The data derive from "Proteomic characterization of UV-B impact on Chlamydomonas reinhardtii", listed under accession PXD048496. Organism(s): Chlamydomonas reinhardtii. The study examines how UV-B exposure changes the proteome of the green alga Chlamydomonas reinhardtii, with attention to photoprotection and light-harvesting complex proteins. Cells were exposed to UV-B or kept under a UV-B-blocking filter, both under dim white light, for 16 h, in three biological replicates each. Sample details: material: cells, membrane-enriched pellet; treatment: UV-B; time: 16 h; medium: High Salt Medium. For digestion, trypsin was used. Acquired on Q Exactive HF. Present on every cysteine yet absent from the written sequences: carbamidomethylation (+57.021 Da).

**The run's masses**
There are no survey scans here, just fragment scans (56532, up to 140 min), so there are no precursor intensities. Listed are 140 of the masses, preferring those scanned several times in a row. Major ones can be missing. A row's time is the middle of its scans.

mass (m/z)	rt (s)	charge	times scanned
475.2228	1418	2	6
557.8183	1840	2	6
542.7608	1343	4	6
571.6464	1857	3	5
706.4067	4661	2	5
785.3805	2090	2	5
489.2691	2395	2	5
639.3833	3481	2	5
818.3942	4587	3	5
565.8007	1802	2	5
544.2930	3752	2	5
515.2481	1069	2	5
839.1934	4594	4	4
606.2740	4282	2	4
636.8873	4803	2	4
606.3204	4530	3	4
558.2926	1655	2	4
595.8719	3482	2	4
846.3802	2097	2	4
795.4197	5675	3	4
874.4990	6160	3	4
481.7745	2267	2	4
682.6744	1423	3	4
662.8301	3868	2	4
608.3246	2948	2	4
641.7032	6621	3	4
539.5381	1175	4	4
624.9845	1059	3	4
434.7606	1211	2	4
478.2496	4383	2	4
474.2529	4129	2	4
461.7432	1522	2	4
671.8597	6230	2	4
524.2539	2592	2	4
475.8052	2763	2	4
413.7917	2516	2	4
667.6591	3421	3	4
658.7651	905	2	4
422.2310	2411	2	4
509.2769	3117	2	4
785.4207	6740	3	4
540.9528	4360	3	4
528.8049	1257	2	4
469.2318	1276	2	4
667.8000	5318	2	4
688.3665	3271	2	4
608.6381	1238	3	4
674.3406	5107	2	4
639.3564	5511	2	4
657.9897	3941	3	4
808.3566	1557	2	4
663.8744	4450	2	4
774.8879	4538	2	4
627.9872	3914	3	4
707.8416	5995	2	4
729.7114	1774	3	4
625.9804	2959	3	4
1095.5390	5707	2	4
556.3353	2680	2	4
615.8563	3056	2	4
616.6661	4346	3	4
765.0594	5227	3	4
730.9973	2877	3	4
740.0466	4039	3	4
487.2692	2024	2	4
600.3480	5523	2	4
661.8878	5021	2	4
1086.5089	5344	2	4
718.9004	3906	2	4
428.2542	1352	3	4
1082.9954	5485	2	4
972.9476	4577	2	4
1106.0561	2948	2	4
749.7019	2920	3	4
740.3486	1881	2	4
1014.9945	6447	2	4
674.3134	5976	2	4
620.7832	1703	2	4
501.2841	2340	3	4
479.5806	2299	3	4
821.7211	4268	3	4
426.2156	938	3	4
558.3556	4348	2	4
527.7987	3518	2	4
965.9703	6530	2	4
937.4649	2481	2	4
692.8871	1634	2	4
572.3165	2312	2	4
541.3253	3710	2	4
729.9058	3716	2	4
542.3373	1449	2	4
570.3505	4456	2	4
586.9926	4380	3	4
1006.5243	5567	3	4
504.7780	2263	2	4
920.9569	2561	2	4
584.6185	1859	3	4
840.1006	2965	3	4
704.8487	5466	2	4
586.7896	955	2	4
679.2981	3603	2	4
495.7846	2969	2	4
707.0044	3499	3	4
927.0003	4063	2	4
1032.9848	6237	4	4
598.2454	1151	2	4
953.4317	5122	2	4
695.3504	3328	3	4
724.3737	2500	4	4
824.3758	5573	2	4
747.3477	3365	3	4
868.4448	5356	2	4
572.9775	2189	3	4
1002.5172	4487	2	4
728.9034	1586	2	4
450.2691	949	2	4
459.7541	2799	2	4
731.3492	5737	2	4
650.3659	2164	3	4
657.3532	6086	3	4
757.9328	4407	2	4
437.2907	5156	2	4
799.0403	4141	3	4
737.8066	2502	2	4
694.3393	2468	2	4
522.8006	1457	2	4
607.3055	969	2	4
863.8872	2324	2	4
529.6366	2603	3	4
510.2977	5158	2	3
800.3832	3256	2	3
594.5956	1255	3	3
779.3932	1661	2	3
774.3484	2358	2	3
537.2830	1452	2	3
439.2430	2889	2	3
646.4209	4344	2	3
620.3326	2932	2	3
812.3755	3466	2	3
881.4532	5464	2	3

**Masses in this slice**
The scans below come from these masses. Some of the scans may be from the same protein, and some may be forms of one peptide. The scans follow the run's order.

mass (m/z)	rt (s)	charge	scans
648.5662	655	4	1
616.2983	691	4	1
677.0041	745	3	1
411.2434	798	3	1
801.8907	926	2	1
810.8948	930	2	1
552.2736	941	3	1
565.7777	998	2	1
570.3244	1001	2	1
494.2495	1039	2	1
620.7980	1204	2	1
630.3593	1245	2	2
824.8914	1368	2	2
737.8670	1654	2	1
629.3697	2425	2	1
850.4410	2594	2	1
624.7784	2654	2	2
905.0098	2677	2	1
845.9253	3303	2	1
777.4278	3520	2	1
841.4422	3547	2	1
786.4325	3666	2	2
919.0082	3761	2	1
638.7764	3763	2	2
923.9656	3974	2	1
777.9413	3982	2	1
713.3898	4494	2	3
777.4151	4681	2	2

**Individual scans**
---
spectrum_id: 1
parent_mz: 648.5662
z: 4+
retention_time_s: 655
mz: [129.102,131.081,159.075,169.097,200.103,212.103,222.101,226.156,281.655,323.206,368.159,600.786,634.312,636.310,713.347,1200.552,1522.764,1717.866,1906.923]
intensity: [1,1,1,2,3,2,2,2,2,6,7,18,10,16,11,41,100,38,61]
Assignment: ASAQQQAPAESPPKPSTSGHGTDVSR [uncertain]
Protein: Uncharacterized protein (CHLRE_12g515600v5, A0A2K3D3T1), if the peptide is right
What each peak is: 634.312 (y(6)), 1200.552 (y(12)), 600.786 (y(12) 2+), 713.347 (y(14) 2+), 1522.764 (y(15)), 1906.923 (y(19)), 636.310 (y(19) 3+), 159.075 (b(2)), 212.103 (b(3)-H2O), 131.081 (a(2)), 169.097 (internal AP), 200.103 (internal AQ), 323.206 (internal PPK)

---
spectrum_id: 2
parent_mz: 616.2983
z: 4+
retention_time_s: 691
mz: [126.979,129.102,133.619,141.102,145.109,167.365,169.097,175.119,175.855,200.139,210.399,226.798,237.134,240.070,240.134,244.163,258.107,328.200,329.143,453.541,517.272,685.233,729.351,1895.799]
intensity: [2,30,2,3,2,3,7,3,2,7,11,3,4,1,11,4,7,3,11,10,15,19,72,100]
Assignment: AKPAAKPTWQGEESHDPDAAAER [uncertain]
Protein: RRM domain-containing protein (CHLRE_02g104650v5, A0A2K3E2H4), if the peptide is right
What each peak is: 175.119 (y(1)), 517.272 (y(5)), 729.351 (y(7)), 1895.799 (y(17)), 200.139 (b(2)), 141.102 (internal PA-CO), 169.097 (internal PA), 240.134 (internal PAA), 258.107 (internal DAA), 329.143 (internal DAAA)

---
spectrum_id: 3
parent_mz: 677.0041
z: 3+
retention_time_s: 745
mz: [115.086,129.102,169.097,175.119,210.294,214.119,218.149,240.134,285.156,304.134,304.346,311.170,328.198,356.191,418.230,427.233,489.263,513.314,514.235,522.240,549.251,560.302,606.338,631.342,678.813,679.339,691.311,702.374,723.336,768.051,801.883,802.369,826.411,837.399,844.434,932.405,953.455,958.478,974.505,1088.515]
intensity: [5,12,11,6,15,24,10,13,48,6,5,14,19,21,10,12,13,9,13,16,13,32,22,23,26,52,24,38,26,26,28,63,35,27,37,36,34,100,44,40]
Assignment: AAAAAAADSNKENAAAAAAAEAK [secure]
Protein: PHD-type domain-containing protein (CHLRE_08g380151v5, A0A2K3DHZ0)
What each peak is: 218.149 (y(2)), 418.230 (y(4)), 489.263 (y(5)), 560.302 (y(6)), 631.342 (y(7)), 702.374 (y(8)), 958.478 (y(11)), 801.883 (y(17) 2+), 837.399 (y(18) 2+), 214.119 (b(3)), 285.156 (b(4)), 356.191 (b(5)), 427.233 (b(6)), 129.102 (y(1)-H2O), 691.311 (b(16)-NH3 2+), 115.086 (a(2)), 328.198 (a(5))

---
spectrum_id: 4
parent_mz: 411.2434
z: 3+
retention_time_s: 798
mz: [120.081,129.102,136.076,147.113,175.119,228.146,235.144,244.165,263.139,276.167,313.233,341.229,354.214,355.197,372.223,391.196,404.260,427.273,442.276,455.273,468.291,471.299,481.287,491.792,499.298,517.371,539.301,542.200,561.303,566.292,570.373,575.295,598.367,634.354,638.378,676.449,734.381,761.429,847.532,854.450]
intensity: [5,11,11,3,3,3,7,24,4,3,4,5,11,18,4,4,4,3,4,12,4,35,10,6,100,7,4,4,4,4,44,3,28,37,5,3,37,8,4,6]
Assignment: RAITGVYVQPK [secure]
Protein: Pherophorin-C2 protein (Q3HTK5)
What each peak is: 147.113 (y(1)), 244.165 (y(2)), 372.223 (y(3)), 634.354 (y(5)), 228.146 (b(2)), 341.229 (b(3)), 442.276 (b(4)), 499.298 (b(5)), 598.367 (b(6)), 761.429 (b(7)), 129.102 (y(1)-H2O), 354.214 (y(3)-H2O), 355.197 (y(3)-NH3), 481.287 (b(5)-H2O), 313.233 (a(3)), 570.373 (a(6)), 235.144 (internal VY-CO), 263.139 (internal VY), 391.196 (internal YVQ), 136.076 (imm(Y))

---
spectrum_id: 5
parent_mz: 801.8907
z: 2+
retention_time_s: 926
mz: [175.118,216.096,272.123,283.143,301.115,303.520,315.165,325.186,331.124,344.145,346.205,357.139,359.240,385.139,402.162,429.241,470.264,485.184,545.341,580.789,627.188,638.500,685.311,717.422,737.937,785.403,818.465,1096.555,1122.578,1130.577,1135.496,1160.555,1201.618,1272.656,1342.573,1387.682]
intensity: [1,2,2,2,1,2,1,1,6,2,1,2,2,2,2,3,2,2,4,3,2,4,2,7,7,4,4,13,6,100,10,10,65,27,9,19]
Assignment: TNDAAGD[Dehydrated]GTTTASVLAR [favoured] or TNDAAGDGT[Dehydrated]TTASVLAR [outside chance]
Protein: RuBisCO large subunit-binding protein subunit alpha, chloroplastic (Q42694)
What each peak is, assuming the first: 175.118 (y(1)), 359.240 (y(3)), 545.341 (y(5)), 717.422 (y(7)), 818.465 (y(8)), 1130.577 (y(12)), 1201.618 (y(13)), 1272.656 (y(14)), 1387.682 (y(15)), 216.096 (b(2)), 331.124 (b(3)), 402.162 (b(4)), 385.139 (b(4)-NH3), 301.115 (internal NDA), 357.139 (internal D[Dehydrated]GTT)

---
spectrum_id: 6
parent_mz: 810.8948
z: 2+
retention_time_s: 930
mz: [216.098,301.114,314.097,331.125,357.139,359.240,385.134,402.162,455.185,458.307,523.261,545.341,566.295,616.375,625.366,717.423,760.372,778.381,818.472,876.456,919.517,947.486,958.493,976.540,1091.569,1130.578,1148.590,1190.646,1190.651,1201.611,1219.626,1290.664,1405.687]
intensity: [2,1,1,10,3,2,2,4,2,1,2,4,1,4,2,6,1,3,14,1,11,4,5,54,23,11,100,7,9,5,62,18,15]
Assignment: TNDAAGDGTTTASVLAR [secure]
Protein: RuBisCO large subunit-binding protein subunit alpha, chloroplastic (Q42694)
What each peak is: 359.240 (y(3)), 458.307 (y(4)), 545.341 (y(5)), 616.375 (y(6)), 717.423 (y(7)), 818.472 (y(8)), 919.517 (y(9)), 976.540 (y(10)), 1091.569 (y(11)), 1148.590 (y(12)), 1219.626 (y(13)), 1290.664 (y(14)), 1405.687 (y(15)), 760.372 (y(16) 2+), 216.098 (b(2)), 331.125 (b(3)), 402.162 (b(4)), 1130.578 (y(12)-H2O), 1201.611 (y(13)-H2O), 314.097 (b(3)-NH3), 385.134 (b(4)-NH3), 455.185 (b(5)-H2O), 301.114 (internal NDA)

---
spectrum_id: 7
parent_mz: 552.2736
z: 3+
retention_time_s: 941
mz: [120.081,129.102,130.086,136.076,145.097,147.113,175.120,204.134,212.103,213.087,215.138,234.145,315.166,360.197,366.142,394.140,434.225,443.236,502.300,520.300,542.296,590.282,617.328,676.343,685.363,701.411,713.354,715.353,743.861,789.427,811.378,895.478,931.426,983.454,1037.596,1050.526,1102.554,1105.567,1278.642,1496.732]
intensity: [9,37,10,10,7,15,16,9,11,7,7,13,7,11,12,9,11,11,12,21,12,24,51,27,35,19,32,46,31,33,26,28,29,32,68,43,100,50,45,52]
Assignment: GTAFVEYREPEAASK [secure]
Protein: RRM domain-containing protein (CHLRE_02g104650v5, A0A2K3E2H4)
What each peak is: 147.113 (y(1)), 234.145 (y(2)), 1050.526 (y(9)), 590.282 (y(10) 2+), 1278.642 (y(11)), 713.354 (y(12) 2+), 1496.732 (y(13)), 129.102 (y(1)-H2O), 130.086 (y(1)-NH3), 212.103 (b(3)-H2O), 120.081 (imm(F)), 136.076 (imm(Y))

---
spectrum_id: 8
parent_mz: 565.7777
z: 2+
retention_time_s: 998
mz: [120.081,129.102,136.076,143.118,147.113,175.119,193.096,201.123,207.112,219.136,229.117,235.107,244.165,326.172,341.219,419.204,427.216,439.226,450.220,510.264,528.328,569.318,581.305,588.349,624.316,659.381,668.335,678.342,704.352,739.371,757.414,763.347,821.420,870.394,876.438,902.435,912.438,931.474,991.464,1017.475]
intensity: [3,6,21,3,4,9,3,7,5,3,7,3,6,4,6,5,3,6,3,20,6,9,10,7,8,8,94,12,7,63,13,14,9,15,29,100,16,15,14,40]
Assignment: LDYASAAYTR [secure]
Protein: Pherophorin domain-containing protein (CHLRE_17g705500v5, A0A2K3CP83)
What each peak is: 175.119 (y(1)), 439.226 (y(3)), 510.264 (y(4)), 581.305 (y(5)), 668.335 (y(6)), 739.371 (y(7)), 902.435 (y(8)), 1017.475 (y(9)), 229.117 (b(2)), 201.123 (a(2)), 207.112 (internal YA-CO), 235.107 (internal YA), 136.076 (imm(Y))

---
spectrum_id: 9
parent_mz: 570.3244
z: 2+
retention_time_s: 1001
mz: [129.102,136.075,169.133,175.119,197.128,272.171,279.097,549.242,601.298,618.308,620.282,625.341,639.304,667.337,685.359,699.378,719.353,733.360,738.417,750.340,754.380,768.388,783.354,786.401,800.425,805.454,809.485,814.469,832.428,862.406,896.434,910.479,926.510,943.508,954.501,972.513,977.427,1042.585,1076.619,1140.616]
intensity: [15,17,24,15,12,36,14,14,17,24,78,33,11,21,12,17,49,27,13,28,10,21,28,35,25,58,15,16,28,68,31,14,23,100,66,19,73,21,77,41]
Assignment: PVENAGAQLIK [favoured]
Protein: RuBisCO large subunit-binding protein subunit alpha, chloroplastic (Q42694), if the peptide is right
What each peak is: 814.469 (y(8)), 943.508 (y(9)), 1042.585 (y(10)), 197.128 (b(2)), 639.304 (b(7)), 129.102 (y(1)-H2O), 926.510 (y(9)-NH3), 750.340 (b(8)-NH3), 169.133 (a(2))

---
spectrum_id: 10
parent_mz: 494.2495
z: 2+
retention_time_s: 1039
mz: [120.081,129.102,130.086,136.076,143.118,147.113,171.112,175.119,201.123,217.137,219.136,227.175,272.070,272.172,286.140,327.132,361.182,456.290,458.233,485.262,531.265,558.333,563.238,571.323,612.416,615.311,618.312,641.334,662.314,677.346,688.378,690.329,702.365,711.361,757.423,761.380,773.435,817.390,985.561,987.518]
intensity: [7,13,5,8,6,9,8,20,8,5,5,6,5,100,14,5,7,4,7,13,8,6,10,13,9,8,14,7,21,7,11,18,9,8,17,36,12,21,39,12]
Assignment: VADMLADPR [secure]
Protein: Catalase (CHLRE_09g417150v5, A8J537)
What each peak is: 175.119 (y(1)), 272.172 (y(2)), 458.233 (y(4)), 571.323 (y(5)), 702.365 (y(6)), 817.390 (y(7)), 171.112 (b(2)), 286.140 (b(3)), 143.118 (a(2))

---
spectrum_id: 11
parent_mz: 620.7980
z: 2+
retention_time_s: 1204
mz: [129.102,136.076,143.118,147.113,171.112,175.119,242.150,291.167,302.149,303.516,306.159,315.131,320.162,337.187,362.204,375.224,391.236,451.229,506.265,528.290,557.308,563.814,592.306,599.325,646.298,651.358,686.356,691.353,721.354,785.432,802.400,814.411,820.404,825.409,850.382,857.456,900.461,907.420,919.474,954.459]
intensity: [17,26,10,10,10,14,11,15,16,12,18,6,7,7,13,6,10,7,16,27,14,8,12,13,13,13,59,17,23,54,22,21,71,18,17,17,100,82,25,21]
Assignment: LGYGESQMLDK [secure]
Protein: V-type proton ATPase subunit (CHLRE_03g176250v5, A8IDY0)
What each peak is: 147.113 (y(1)), 375.224 (y(3)), 506.265 (y(4)), 721.354 (y(6)), 907.420 (y(8)), 171.112 (b(2)), 129.102 (y(1)-H2O), 143.118 (a(2)), 136.076 (imm(Y))
Probable second peptide in the scan: GLAVDVSAPGQAR [z=2] - 175.119 (y(1)), 242.150 (b(3)), 528.290 (y(5)), 599.325 (y(6)), 686.356 (y(7))

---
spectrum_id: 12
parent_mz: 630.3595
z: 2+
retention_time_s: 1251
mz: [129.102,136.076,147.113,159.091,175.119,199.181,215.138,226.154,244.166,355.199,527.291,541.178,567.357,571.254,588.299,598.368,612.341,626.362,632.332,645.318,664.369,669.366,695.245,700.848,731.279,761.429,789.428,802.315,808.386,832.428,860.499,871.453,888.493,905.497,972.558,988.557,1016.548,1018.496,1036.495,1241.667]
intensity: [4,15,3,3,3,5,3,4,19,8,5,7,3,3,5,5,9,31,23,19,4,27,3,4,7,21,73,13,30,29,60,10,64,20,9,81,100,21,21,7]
Assignment: [Formyl]-RAITGVYVQPK [uncertain] or RAIT[Formyl]GVYVQPK [outside chance]
Protein: Pherophorin-C2 protein (Q3HTK5), if the peptide is right
What each peak is, assuming the first: 147.113 (y(1)), 244.166 (y(2)), 527.291 (b(5)), 626.362 (b(6)), 789.428 (b(7)), 888.493 (b(8)), 1016.548 (b(9)), 129.102 (y(1)-H2O), 226.154 (y(2)-H2O), 355.199 (y(3)-NH3), 598.368 (a(6)), 761.429 (a(7)), 860.499 (a(8)), 988.557 (a(9)), 215.138 (internal IT), 136.076 (imm(Y))

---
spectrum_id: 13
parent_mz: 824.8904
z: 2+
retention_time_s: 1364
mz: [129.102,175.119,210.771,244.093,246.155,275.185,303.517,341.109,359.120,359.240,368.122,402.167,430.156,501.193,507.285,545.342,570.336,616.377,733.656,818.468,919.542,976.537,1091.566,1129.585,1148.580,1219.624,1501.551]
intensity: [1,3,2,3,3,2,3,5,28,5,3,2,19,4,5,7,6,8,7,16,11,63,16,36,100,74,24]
Relative to scan 6, the neutral mass is about 27.99 Da heavier. Shared peaks include that scan's y(3), y(5), y(6), y(8), y(10), y(11), y(12) and y(13). Shifted by that mass: that scan's b(2) to 244.093, b(3) to 359.120, b(4) to 430.156.
Assignment: [Formyl]-TNDAAGDGTTTASVLAR [probable]
Protein: RuBisCO large subunit-binding protein subunit alpha, chloroplastic (Q42694)
What each peak is: 175.119 (y(1)), 246.155 (y(2)), 359.240 (y(3)), 545.342 (y(5)), 616.377 (y(6)), 818.468 (y(8)), 976.537 (y(10)), 1091.566 (y(11)), 1148.580 (y(12)), 1219.624 (y(13)), 244.093 (b(2)), 359.120 (b(3)), 430.156 (b(4)), 501.193 (b(5)), 341.109 (b(3)-H2O)

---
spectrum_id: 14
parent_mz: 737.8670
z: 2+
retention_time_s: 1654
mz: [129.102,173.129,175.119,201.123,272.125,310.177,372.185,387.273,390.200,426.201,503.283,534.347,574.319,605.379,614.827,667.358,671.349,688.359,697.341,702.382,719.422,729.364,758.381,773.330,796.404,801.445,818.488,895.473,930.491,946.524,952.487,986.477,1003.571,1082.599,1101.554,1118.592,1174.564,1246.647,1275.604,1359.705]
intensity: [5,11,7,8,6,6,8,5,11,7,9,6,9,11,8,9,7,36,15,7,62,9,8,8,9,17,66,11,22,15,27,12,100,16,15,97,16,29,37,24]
Assignment: NNQDGQVNAFIVR [probable]
Protein: Acyl-CoA oxidase (CHLRE_16g695100v5, A0A2K3CS90)
What each peak is: 175.119 (y(1)), 387.273 (y(3)), 534.347 (y(4)), 605.379 (y(5)), 719.422 (y(6)), 818.488 (y(7)), 1003.571 (y(9)), 1118.592 (y(10)), 1246.647 (y(11)), 1101.554 (y(10)-NH3), 614.827 (y(11)-H2O 2+), 729.364 (parent-NH3 2+)

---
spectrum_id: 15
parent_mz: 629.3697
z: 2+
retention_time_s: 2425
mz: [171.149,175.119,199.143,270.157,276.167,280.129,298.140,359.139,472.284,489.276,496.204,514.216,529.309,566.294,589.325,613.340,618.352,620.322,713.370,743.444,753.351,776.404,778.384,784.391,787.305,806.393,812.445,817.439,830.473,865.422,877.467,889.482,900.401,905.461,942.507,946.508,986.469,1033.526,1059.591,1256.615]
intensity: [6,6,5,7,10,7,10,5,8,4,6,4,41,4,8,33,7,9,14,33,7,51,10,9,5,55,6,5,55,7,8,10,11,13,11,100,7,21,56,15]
Assignment: VVIGLYGNAVPR [secure]
Protein: PPIase cyclophilin-type domain-containing protein (CHLRE_12g561000v5, A0A2K3D5H7)
What each peak is: 175.119 (y(1)), 613.340 (y(6)), 776.404 (y(7)), 889.482 (y(8)), 946.508 (y(9)), 1059.591 (y(10)), 199.143 (b(2)), 171.149 (a(2))

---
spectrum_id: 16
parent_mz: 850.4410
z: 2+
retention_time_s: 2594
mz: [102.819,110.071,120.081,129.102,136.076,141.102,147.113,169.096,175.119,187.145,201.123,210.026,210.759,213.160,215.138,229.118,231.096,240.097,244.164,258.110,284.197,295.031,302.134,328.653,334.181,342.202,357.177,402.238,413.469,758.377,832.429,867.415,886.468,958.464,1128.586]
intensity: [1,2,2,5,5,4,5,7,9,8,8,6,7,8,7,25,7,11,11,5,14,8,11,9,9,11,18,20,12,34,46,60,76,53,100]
Assignment: VELTEAEANDIISAPK [probable]
Protein: Aldehyde dehydrogenase domain-containing protein (CHLRE_01g033350v5, A0A2K3E6W5)
What each peak is: 147.113 (y(1)), 244.164 (y(2)), 402.238 (y(4)), 1128.586 (y(11)), 229.118 (b(2)), 342.202 (b(3)), 129.102 (y(1)-H2O), 201.123 (a(2)), 302.134 (internal TEA)

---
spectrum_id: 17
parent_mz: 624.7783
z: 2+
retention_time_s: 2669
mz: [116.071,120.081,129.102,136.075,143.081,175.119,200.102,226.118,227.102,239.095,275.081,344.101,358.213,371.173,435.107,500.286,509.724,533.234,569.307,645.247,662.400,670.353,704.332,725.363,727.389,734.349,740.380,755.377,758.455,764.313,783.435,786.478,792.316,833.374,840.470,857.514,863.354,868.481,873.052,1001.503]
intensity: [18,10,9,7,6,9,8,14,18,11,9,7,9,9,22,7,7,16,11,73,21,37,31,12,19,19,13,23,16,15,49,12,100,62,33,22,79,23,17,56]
Assignment: NCCPLFAAAQP [secure]
Protein: Pherophorin-C2 protein (Q3HTK5)
What each peak is: 116.071 (y(1)), 275.081 (b(2)), 435.107 (b(3)), 645.247 (b(5)), 792.316 (b(6)), 863.354 (b(7)), 226.118 (y(2)-H2O), 227.102 (y(2)-NH3), 358.213 (internal PLF), 371.173 (internal CPL), 500.286 (internal PLFAA), 120.081 (imm(F))

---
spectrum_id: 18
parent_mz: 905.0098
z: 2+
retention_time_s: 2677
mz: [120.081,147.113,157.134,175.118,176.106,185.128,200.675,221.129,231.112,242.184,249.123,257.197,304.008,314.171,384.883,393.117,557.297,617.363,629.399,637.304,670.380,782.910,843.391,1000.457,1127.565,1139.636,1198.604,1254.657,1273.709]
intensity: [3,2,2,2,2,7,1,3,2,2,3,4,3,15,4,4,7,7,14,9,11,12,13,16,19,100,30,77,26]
Assignment: AIELKDPVENAGAQLIK [probable]
Protein: RuBisCO large subunit-binding protein subunit alpha, chloroplastic (Q42694)
What each peak is: 147.113 (y(1)), 629.399 (y(6)), 1139.636 (y(11)), 1254.657 (y(12)), 185.128 (b(2)), 314.171 (b(3)), 670.380 (b(6)), 242.184 (y(2)-H2O), 157.134 (a(2))

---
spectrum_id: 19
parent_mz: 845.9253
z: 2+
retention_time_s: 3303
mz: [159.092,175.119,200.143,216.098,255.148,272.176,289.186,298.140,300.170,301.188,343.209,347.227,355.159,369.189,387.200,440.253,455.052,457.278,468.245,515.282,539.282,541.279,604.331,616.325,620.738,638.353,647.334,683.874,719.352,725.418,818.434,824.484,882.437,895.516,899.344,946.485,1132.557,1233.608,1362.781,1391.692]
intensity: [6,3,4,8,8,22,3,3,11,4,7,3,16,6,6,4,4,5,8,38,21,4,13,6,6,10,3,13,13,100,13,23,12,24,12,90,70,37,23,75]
Assignment: WLSATWGAVDEQTVK [secure]
Protein: Pherophorin-C2 protein (Q3HTK5)
What each peak is: 347.227 (y(3)), 604.331 (y(5)), 719.352 (y(6)), 818.434 (y(7)), 946.485 (y(9)), 1132.557 (y(10)), 1233.608 (y(11)), 1391.692 (y(13)), 300.170 (b(2)), 387.200 (b(3)), 457.278 (y(4)-H2O), 369.189 (b(3)-H2O), 541.279 (b(5)-H2O), 272.176 (a(2)), 159.092 (imm(W))

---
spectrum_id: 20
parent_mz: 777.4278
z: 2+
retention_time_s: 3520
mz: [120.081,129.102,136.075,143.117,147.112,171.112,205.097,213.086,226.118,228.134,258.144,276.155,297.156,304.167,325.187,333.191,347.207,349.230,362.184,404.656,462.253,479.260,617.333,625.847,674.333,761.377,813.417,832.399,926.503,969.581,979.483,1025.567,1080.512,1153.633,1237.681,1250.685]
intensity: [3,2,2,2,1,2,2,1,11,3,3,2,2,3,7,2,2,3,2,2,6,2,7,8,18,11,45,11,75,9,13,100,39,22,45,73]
Assignment: FGVPQVIND[Dehydrated]GVSIAR [outside chance] or FGVPQVINDGVS[Dehydrated]IAR [outside chance]
Protein: a variant or close relative of RuBisCO large subunit-binding protein subunit alpha, chloroplastic (Q42694), if the peptide is right
What each peak is, assuming the first: 813.417 (y(8)), 926.503 (y(9)), 1025.567 (y(10)), 1153.633 (y(11)), 1250.685 (y(12)), 625.847 (y(12) 2+), 205.097 (b(2)), 304.167 (b(3)), 617.333 (y(12)-NH3 2+), 226.118 (internal PQ), 228.134 (internal QV), 325.187 (internal VPQ), 120.081 (imm(F))

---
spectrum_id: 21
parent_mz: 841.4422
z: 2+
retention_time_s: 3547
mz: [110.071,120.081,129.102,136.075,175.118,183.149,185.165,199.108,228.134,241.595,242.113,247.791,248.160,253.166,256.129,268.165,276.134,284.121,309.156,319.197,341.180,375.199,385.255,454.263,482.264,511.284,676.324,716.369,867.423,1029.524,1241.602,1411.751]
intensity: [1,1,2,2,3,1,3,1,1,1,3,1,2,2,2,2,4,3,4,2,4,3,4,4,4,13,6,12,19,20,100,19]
Assignment: LVLDPDALEEQAAAAR [probable]
Protein: Exoribonuclease phosphorolytic domain-containing protein (CHLRE_14g624500v5, A0A2K3CY88)
What each peak is: 175.118 (y(1)), 716.369 (y(7)), 1029.524 (y(10)), 1241.602 (y(12)), 185.165 (a(2))

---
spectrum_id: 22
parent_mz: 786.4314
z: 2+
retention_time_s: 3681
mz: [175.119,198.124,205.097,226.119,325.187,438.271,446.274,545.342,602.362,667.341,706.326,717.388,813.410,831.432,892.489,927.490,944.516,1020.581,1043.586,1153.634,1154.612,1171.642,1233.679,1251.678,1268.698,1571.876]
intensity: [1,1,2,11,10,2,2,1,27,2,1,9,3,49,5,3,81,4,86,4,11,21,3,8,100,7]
Assignment: FGVPQVINDGVSIAR [secure]
Protein: a variant or close relative of RuBisCO large subunit-binding protein subunit alpha, chloroplastic (Q42694)
What each peak is: 175.119 (y(1)), 446.274 (y(4)), 545.342 (y(5)), 602.362 (y(6)), 717.388 (y(7)), 831.432 (y(8)), 944.516 (y(9)), 1043.586 (y(10)), 1171.642 (y(11)), 1268.698 (y(12)), 205.097 (b(2)), 927.490 (y(9)-NH3), 1153.634 (y(11)-H2O), 1154.612 (y(11)-NH3), 1251.678 (y(12)-NH3), 198.124 (internal PQ-CO), 226.119 (internal PQ), 325.187 (internal VPQ), 438.271 (internal PQVI), 667.341 (internal PQVIND)

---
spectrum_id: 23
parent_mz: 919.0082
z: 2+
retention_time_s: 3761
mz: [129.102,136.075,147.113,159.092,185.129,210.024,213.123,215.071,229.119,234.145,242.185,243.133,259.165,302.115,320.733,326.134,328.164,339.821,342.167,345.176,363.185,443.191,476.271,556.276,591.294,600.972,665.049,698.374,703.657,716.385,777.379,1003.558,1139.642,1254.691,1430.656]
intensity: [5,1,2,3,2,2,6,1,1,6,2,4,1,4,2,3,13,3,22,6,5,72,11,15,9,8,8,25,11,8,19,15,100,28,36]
Assignment: [Formyl]-AIELKDPVENAGAQLIK [outside chance]
Protein: RuBisCO large subunit-binding protein subunit alpha, chloroplastic (Q42694), if the peptide is right
What each peak is: 147.113 (y(1)), 1139.642 (y(11)), 213.123 (b(2)), 342.167 (b(3)), 698.374 (b(6)), 129.102 (y(1)-H2O), 242.185 (y(2)-H2O), 185.129 (a(2)), 229.119 (internal VE), 243.133 (internal IE), 328.164 (internal AGAQ)

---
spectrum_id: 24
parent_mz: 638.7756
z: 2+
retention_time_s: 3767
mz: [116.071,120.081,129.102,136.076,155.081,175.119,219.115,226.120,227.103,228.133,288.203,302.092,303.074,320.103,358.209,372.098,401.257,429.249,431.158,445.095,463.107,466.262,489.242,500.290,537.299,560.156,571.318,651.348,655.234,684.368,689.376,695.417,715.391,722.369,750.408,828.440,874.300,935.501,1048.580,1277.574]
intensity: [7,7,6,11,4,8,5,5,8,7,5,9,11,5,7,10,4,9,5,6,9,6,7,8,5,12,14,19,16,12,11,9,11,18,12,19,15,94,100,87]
Assignment: [Formyl]-NCCPLFAAAQP [uncertain]
Protein: Pherophorin-C2 protein (Q3HTK5), if the peptide is right
What each peak is: 116.071 (y(1)), 303.074 (b(2)), 463.107 (b(3)), 560.156 (b(4)), 226.120 (y(2)-H2O), 227.103 (y(2)-NH3), 445.095 (b(3)-H2O), 655.234 (b(5)-H2O), 120.081 (imm(F))

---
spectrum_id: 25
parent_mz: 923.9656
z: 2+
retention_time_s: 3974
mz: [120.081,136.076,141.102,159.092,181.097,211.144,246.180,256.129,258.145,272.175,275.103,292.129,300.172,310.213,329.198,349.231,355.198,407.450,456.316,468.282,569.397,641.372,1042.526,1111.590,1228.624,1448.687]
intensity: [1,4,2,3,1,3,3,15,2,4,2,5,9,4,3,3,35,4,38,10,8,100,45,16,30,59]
Assignment: IWVGYWSQADPQLGAR [probable]
Protein: Catalase (CHLRE_09g417150v5, A8J537)
What each peak is: 641.372 (y(6)), 1042.526 (y(10)), 1228.624 (y(11)), 1448.687 (y(13)), 300.172 (b(2)), 272.175 (a(2)), 136.076 (imm(Y)), 159.092 (imm(W))

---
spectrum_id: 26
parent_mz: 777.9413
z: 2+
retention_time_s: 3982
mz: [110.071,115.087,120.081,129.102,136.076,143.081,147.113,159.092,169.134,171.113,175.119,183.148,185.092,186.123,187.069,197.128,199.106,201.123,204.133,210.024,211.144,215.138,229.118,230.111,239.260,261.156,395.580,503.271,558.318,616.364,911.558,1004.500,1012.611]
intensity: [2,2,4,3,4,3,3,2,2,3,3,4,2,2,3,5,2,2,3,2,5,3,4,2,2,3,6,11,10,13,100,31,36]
Assignment: AAADTLTPVVLELGGK [probable]
Protein: Aldehyde dehydrogenase domain-containing protein (CHLRE_01g033350v5, A0A2K3E6W5)
What each peak is: 147.113 (y(1)), 204.133 (y(2)), 261.156 (y(3)), 616.364 (y(6)), 911.558 (y(9)), 1012.611 (y(10)), 143.081 (b(2)), 129.102 (y(1)-H2O), 115.087 (a(2)), 186.123 (a(3)), 169.134 (internal PV-CO), 171.113 (internal LG), 187.069 (internal AD), 197.128 (internal PV), 199.106 (internal TP), 215.138 (internal TL)

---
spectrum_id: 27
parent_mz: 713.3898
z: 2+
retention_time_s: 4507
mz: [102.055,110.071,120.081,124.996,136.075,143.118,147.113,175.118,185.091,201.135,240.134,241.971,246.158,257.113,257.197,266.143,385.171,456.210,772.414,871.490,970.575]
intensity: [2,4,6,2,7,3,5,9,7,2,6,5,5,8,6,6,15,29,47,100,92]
Assignment: [Formyl]-VEQAVVEQLGVAR [probable]
Protein: RuBisCO large subunit-binding protein subunit alpha, chloroplastic (Q42694)
What each peak is: 175.118 (y(1)), 246.158 (y(2)), 871.490 (y(8)), 970.575 (y(9)), 257.113 (b(2)), 385.171 (b(3)), 456.210 (b(4)), 102.055 (imm(E))

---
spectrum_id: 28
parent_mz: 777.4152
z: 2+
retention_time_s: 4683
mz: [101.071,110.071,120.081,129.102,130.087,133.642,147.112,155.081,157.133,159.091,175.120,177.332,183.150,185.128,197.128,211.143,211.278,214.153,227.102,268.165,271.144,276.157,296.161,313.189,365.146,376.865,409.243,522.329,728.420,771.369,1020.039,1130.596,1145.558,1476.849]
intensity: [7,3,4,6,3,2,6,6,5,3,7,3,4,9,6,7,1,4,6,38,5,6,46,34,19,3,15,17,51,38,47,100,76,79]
Assignment: [Formyl]-GPILLEDYHLVEK [outside chance]
Protein: Catalase (CHLRE_09g417150v5, A8J537), if the peptide is right
What each peak is: 147.112 (y(1)), 276.157 (y(2)), 296.161 (b(3)), 409.243 (b(4)), 522.329 (b(5)), 129.102 (y(1)-H2O), 130.087 (y(1)-NH3), 155.081 (a(2)), 268.165 (a(3)), 110.071 (imm(H))

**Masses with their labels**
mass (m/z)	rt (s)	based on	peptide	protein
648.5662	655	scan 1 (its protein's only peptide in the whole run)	ASAQQQAPAESPPKPSTSGHGTDVSR (uncertain)	Uncharacterized protein (A0A2K3D3T1), if the peptide is right (rests on one peptide)
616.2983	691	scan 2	AKPAAKPTWQGEESHDPDAAAER (uncertain)	RRM domain-containing protein (A0A2K3E2H4), if the peptide is right
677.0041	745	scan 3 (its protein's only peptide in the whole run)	AAAAAAADSNKENAAAAAAAEAK	PHD-type domain-containing protein (A0A2K3DHZ0) (rests on one peptide)
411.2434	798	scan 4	RAITGVYVQPK	Pherophorin-C2 protein (Q3HTK5)
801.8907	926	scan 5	TNDAAGD[Dehydrated]GTTTASVLAR (site uncertain)	RuBisCO large subunit-binding protein subunit alpha, chloroplastic (Q42694)
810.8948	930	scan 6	TNDAAGDGTTTASVLAR	RuBisCO large subunit-binding protein subunit alpha, chloroplastic (Q42694)
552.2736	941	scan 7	GTAFVEYREPEAASK	RRM domain-containing protein (A0A2K3E2H4)
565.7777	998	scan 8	LDYASAAYTR	Pherophorin domain-containing protein (A0A2K3CP83)
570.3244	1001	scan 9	PVENAGAQLIK (uncertain)	RuBisCO large subunit-binding protein subunit alpha, chloroplastic (Q42694), if the peptide is right
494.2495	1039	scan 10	VADMLADPR	Catalase (A8J537)
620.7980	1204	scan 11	LGYGESQMLDK	V-type proton ATPase subunit (A8IDY0)
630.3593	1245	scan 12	[Formyl]-RAITGVYVQPK (only a guess)	Pherophorin-C2 protein (Q3HTK5), if the peptide is right
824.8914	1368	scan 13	[Formyl]-TNDAAGDGTTTASVLAR	RuBisCO large subunit-binding protein subunit alpha, chloroplastic (Q42694)
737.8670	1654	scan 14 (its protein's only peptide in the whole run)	NNQDGQVNAFIVR	Acyl-CoA oxidase (A0A2K3CS90) (rests on one peptide)
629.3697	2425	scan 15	VVIGLYGNAVPR	PPIase cyclophilin-type domain-containing protein (A0A2K3D5H7)
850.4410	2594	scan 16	VELTEAEANDIISAPK	Aldehyde dehydrogenase domain-containing protein (A0A2K3E6W5)
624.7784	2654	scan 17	NCCPLFAAAQP	Pherophorin-C2 protein (Q3HTK5)
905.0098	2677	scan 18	AIELKDPVENAGAQLIK	RuBisCO large subunit-binding protein subunit alpha, chloroplastic (Q42694)
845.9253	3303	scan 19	WLSATWGAVDEQTVK	Pherophorin-C2 protein (Q3HTK5)
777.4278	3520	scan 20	FGVPQVIND[Dehydrated]GVSIAR (only a guess)	a variant or close relative of RuBisCO large subunit-binding protein subunit alpha, chloroplastic (Q42694), if the peptide is right
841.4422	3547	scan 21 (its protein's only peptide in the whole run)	LVLDPDALEEQAAAAR	Exoribonuclease phosphorolytic domain-containing protein (A0A2K3CY88) (rests on one peptide)
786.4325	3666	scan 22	FGVPQVINDGVSIAR	a variant or close relative of RuBisCO large subunit-binding protein subunit alpha, chloroplastic (Q42694)
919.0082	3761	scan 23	[Formyl]-AIELKDPVENAGAQLIK (only a guess)	RuBisCO large subunit-binding protein subunit alpha, chloroplastic (Q42694), if the peptide is right
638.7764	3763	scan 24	[Formyl]-NCCPLFAAAQP (only a guess)	Pherophorin-C2 protein (Q3HTK5), if the peptide is right
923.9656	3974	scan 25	IWVGYWSQADPQLGAR	Catalase (A8J537)
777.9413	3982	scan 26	AAADTLTPVVLELGGK	Aldehyde dehydrogenase domain-containing protein (A0A2K3E6W5)
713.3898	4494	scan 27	[Formyl]-VEQAVVEQLGVAR	RuBisCO large subunit-binding protein subunit alpha, chloroplastic (Q42694)
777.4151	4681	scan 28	[Formyl]-GPILLEDYHLVEK (only a guess)	Catalase (A8J537), if the peptide is right

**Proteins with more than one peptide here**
- Scans 4, 17 and 19: 3 peptides of Pherophorin-C2 protein (Q3HTK5). These scans cover residues 765-775, 781-795 and 843-853 of its 853 residues. Scans 12 and 24 may belong here too.
- Scans 5, 6, 13, 18, 22 and 27: 4 peptides of RuBisCO large subunit-binding protein subunit alpha, chloroplastic (Q42694) or of its close relatives. Scans 9, 20 and 23 may belong here too.
- Scans 10 and 25: 2 peptides of Catalase (CHLRE_09g417150v5, A8J537). These scans cover residues 451-459 and 467-482 of its 493 residues. Scan 28 may belong here too.
- Scans 16 and 26: 2 peptides of Aldehyde dehydrogenase domain-containing protein (CHLRE_01g033350v5, A0A2K3E6W5). These scans cover residues 60-75 and 309-324 of its 629 residues.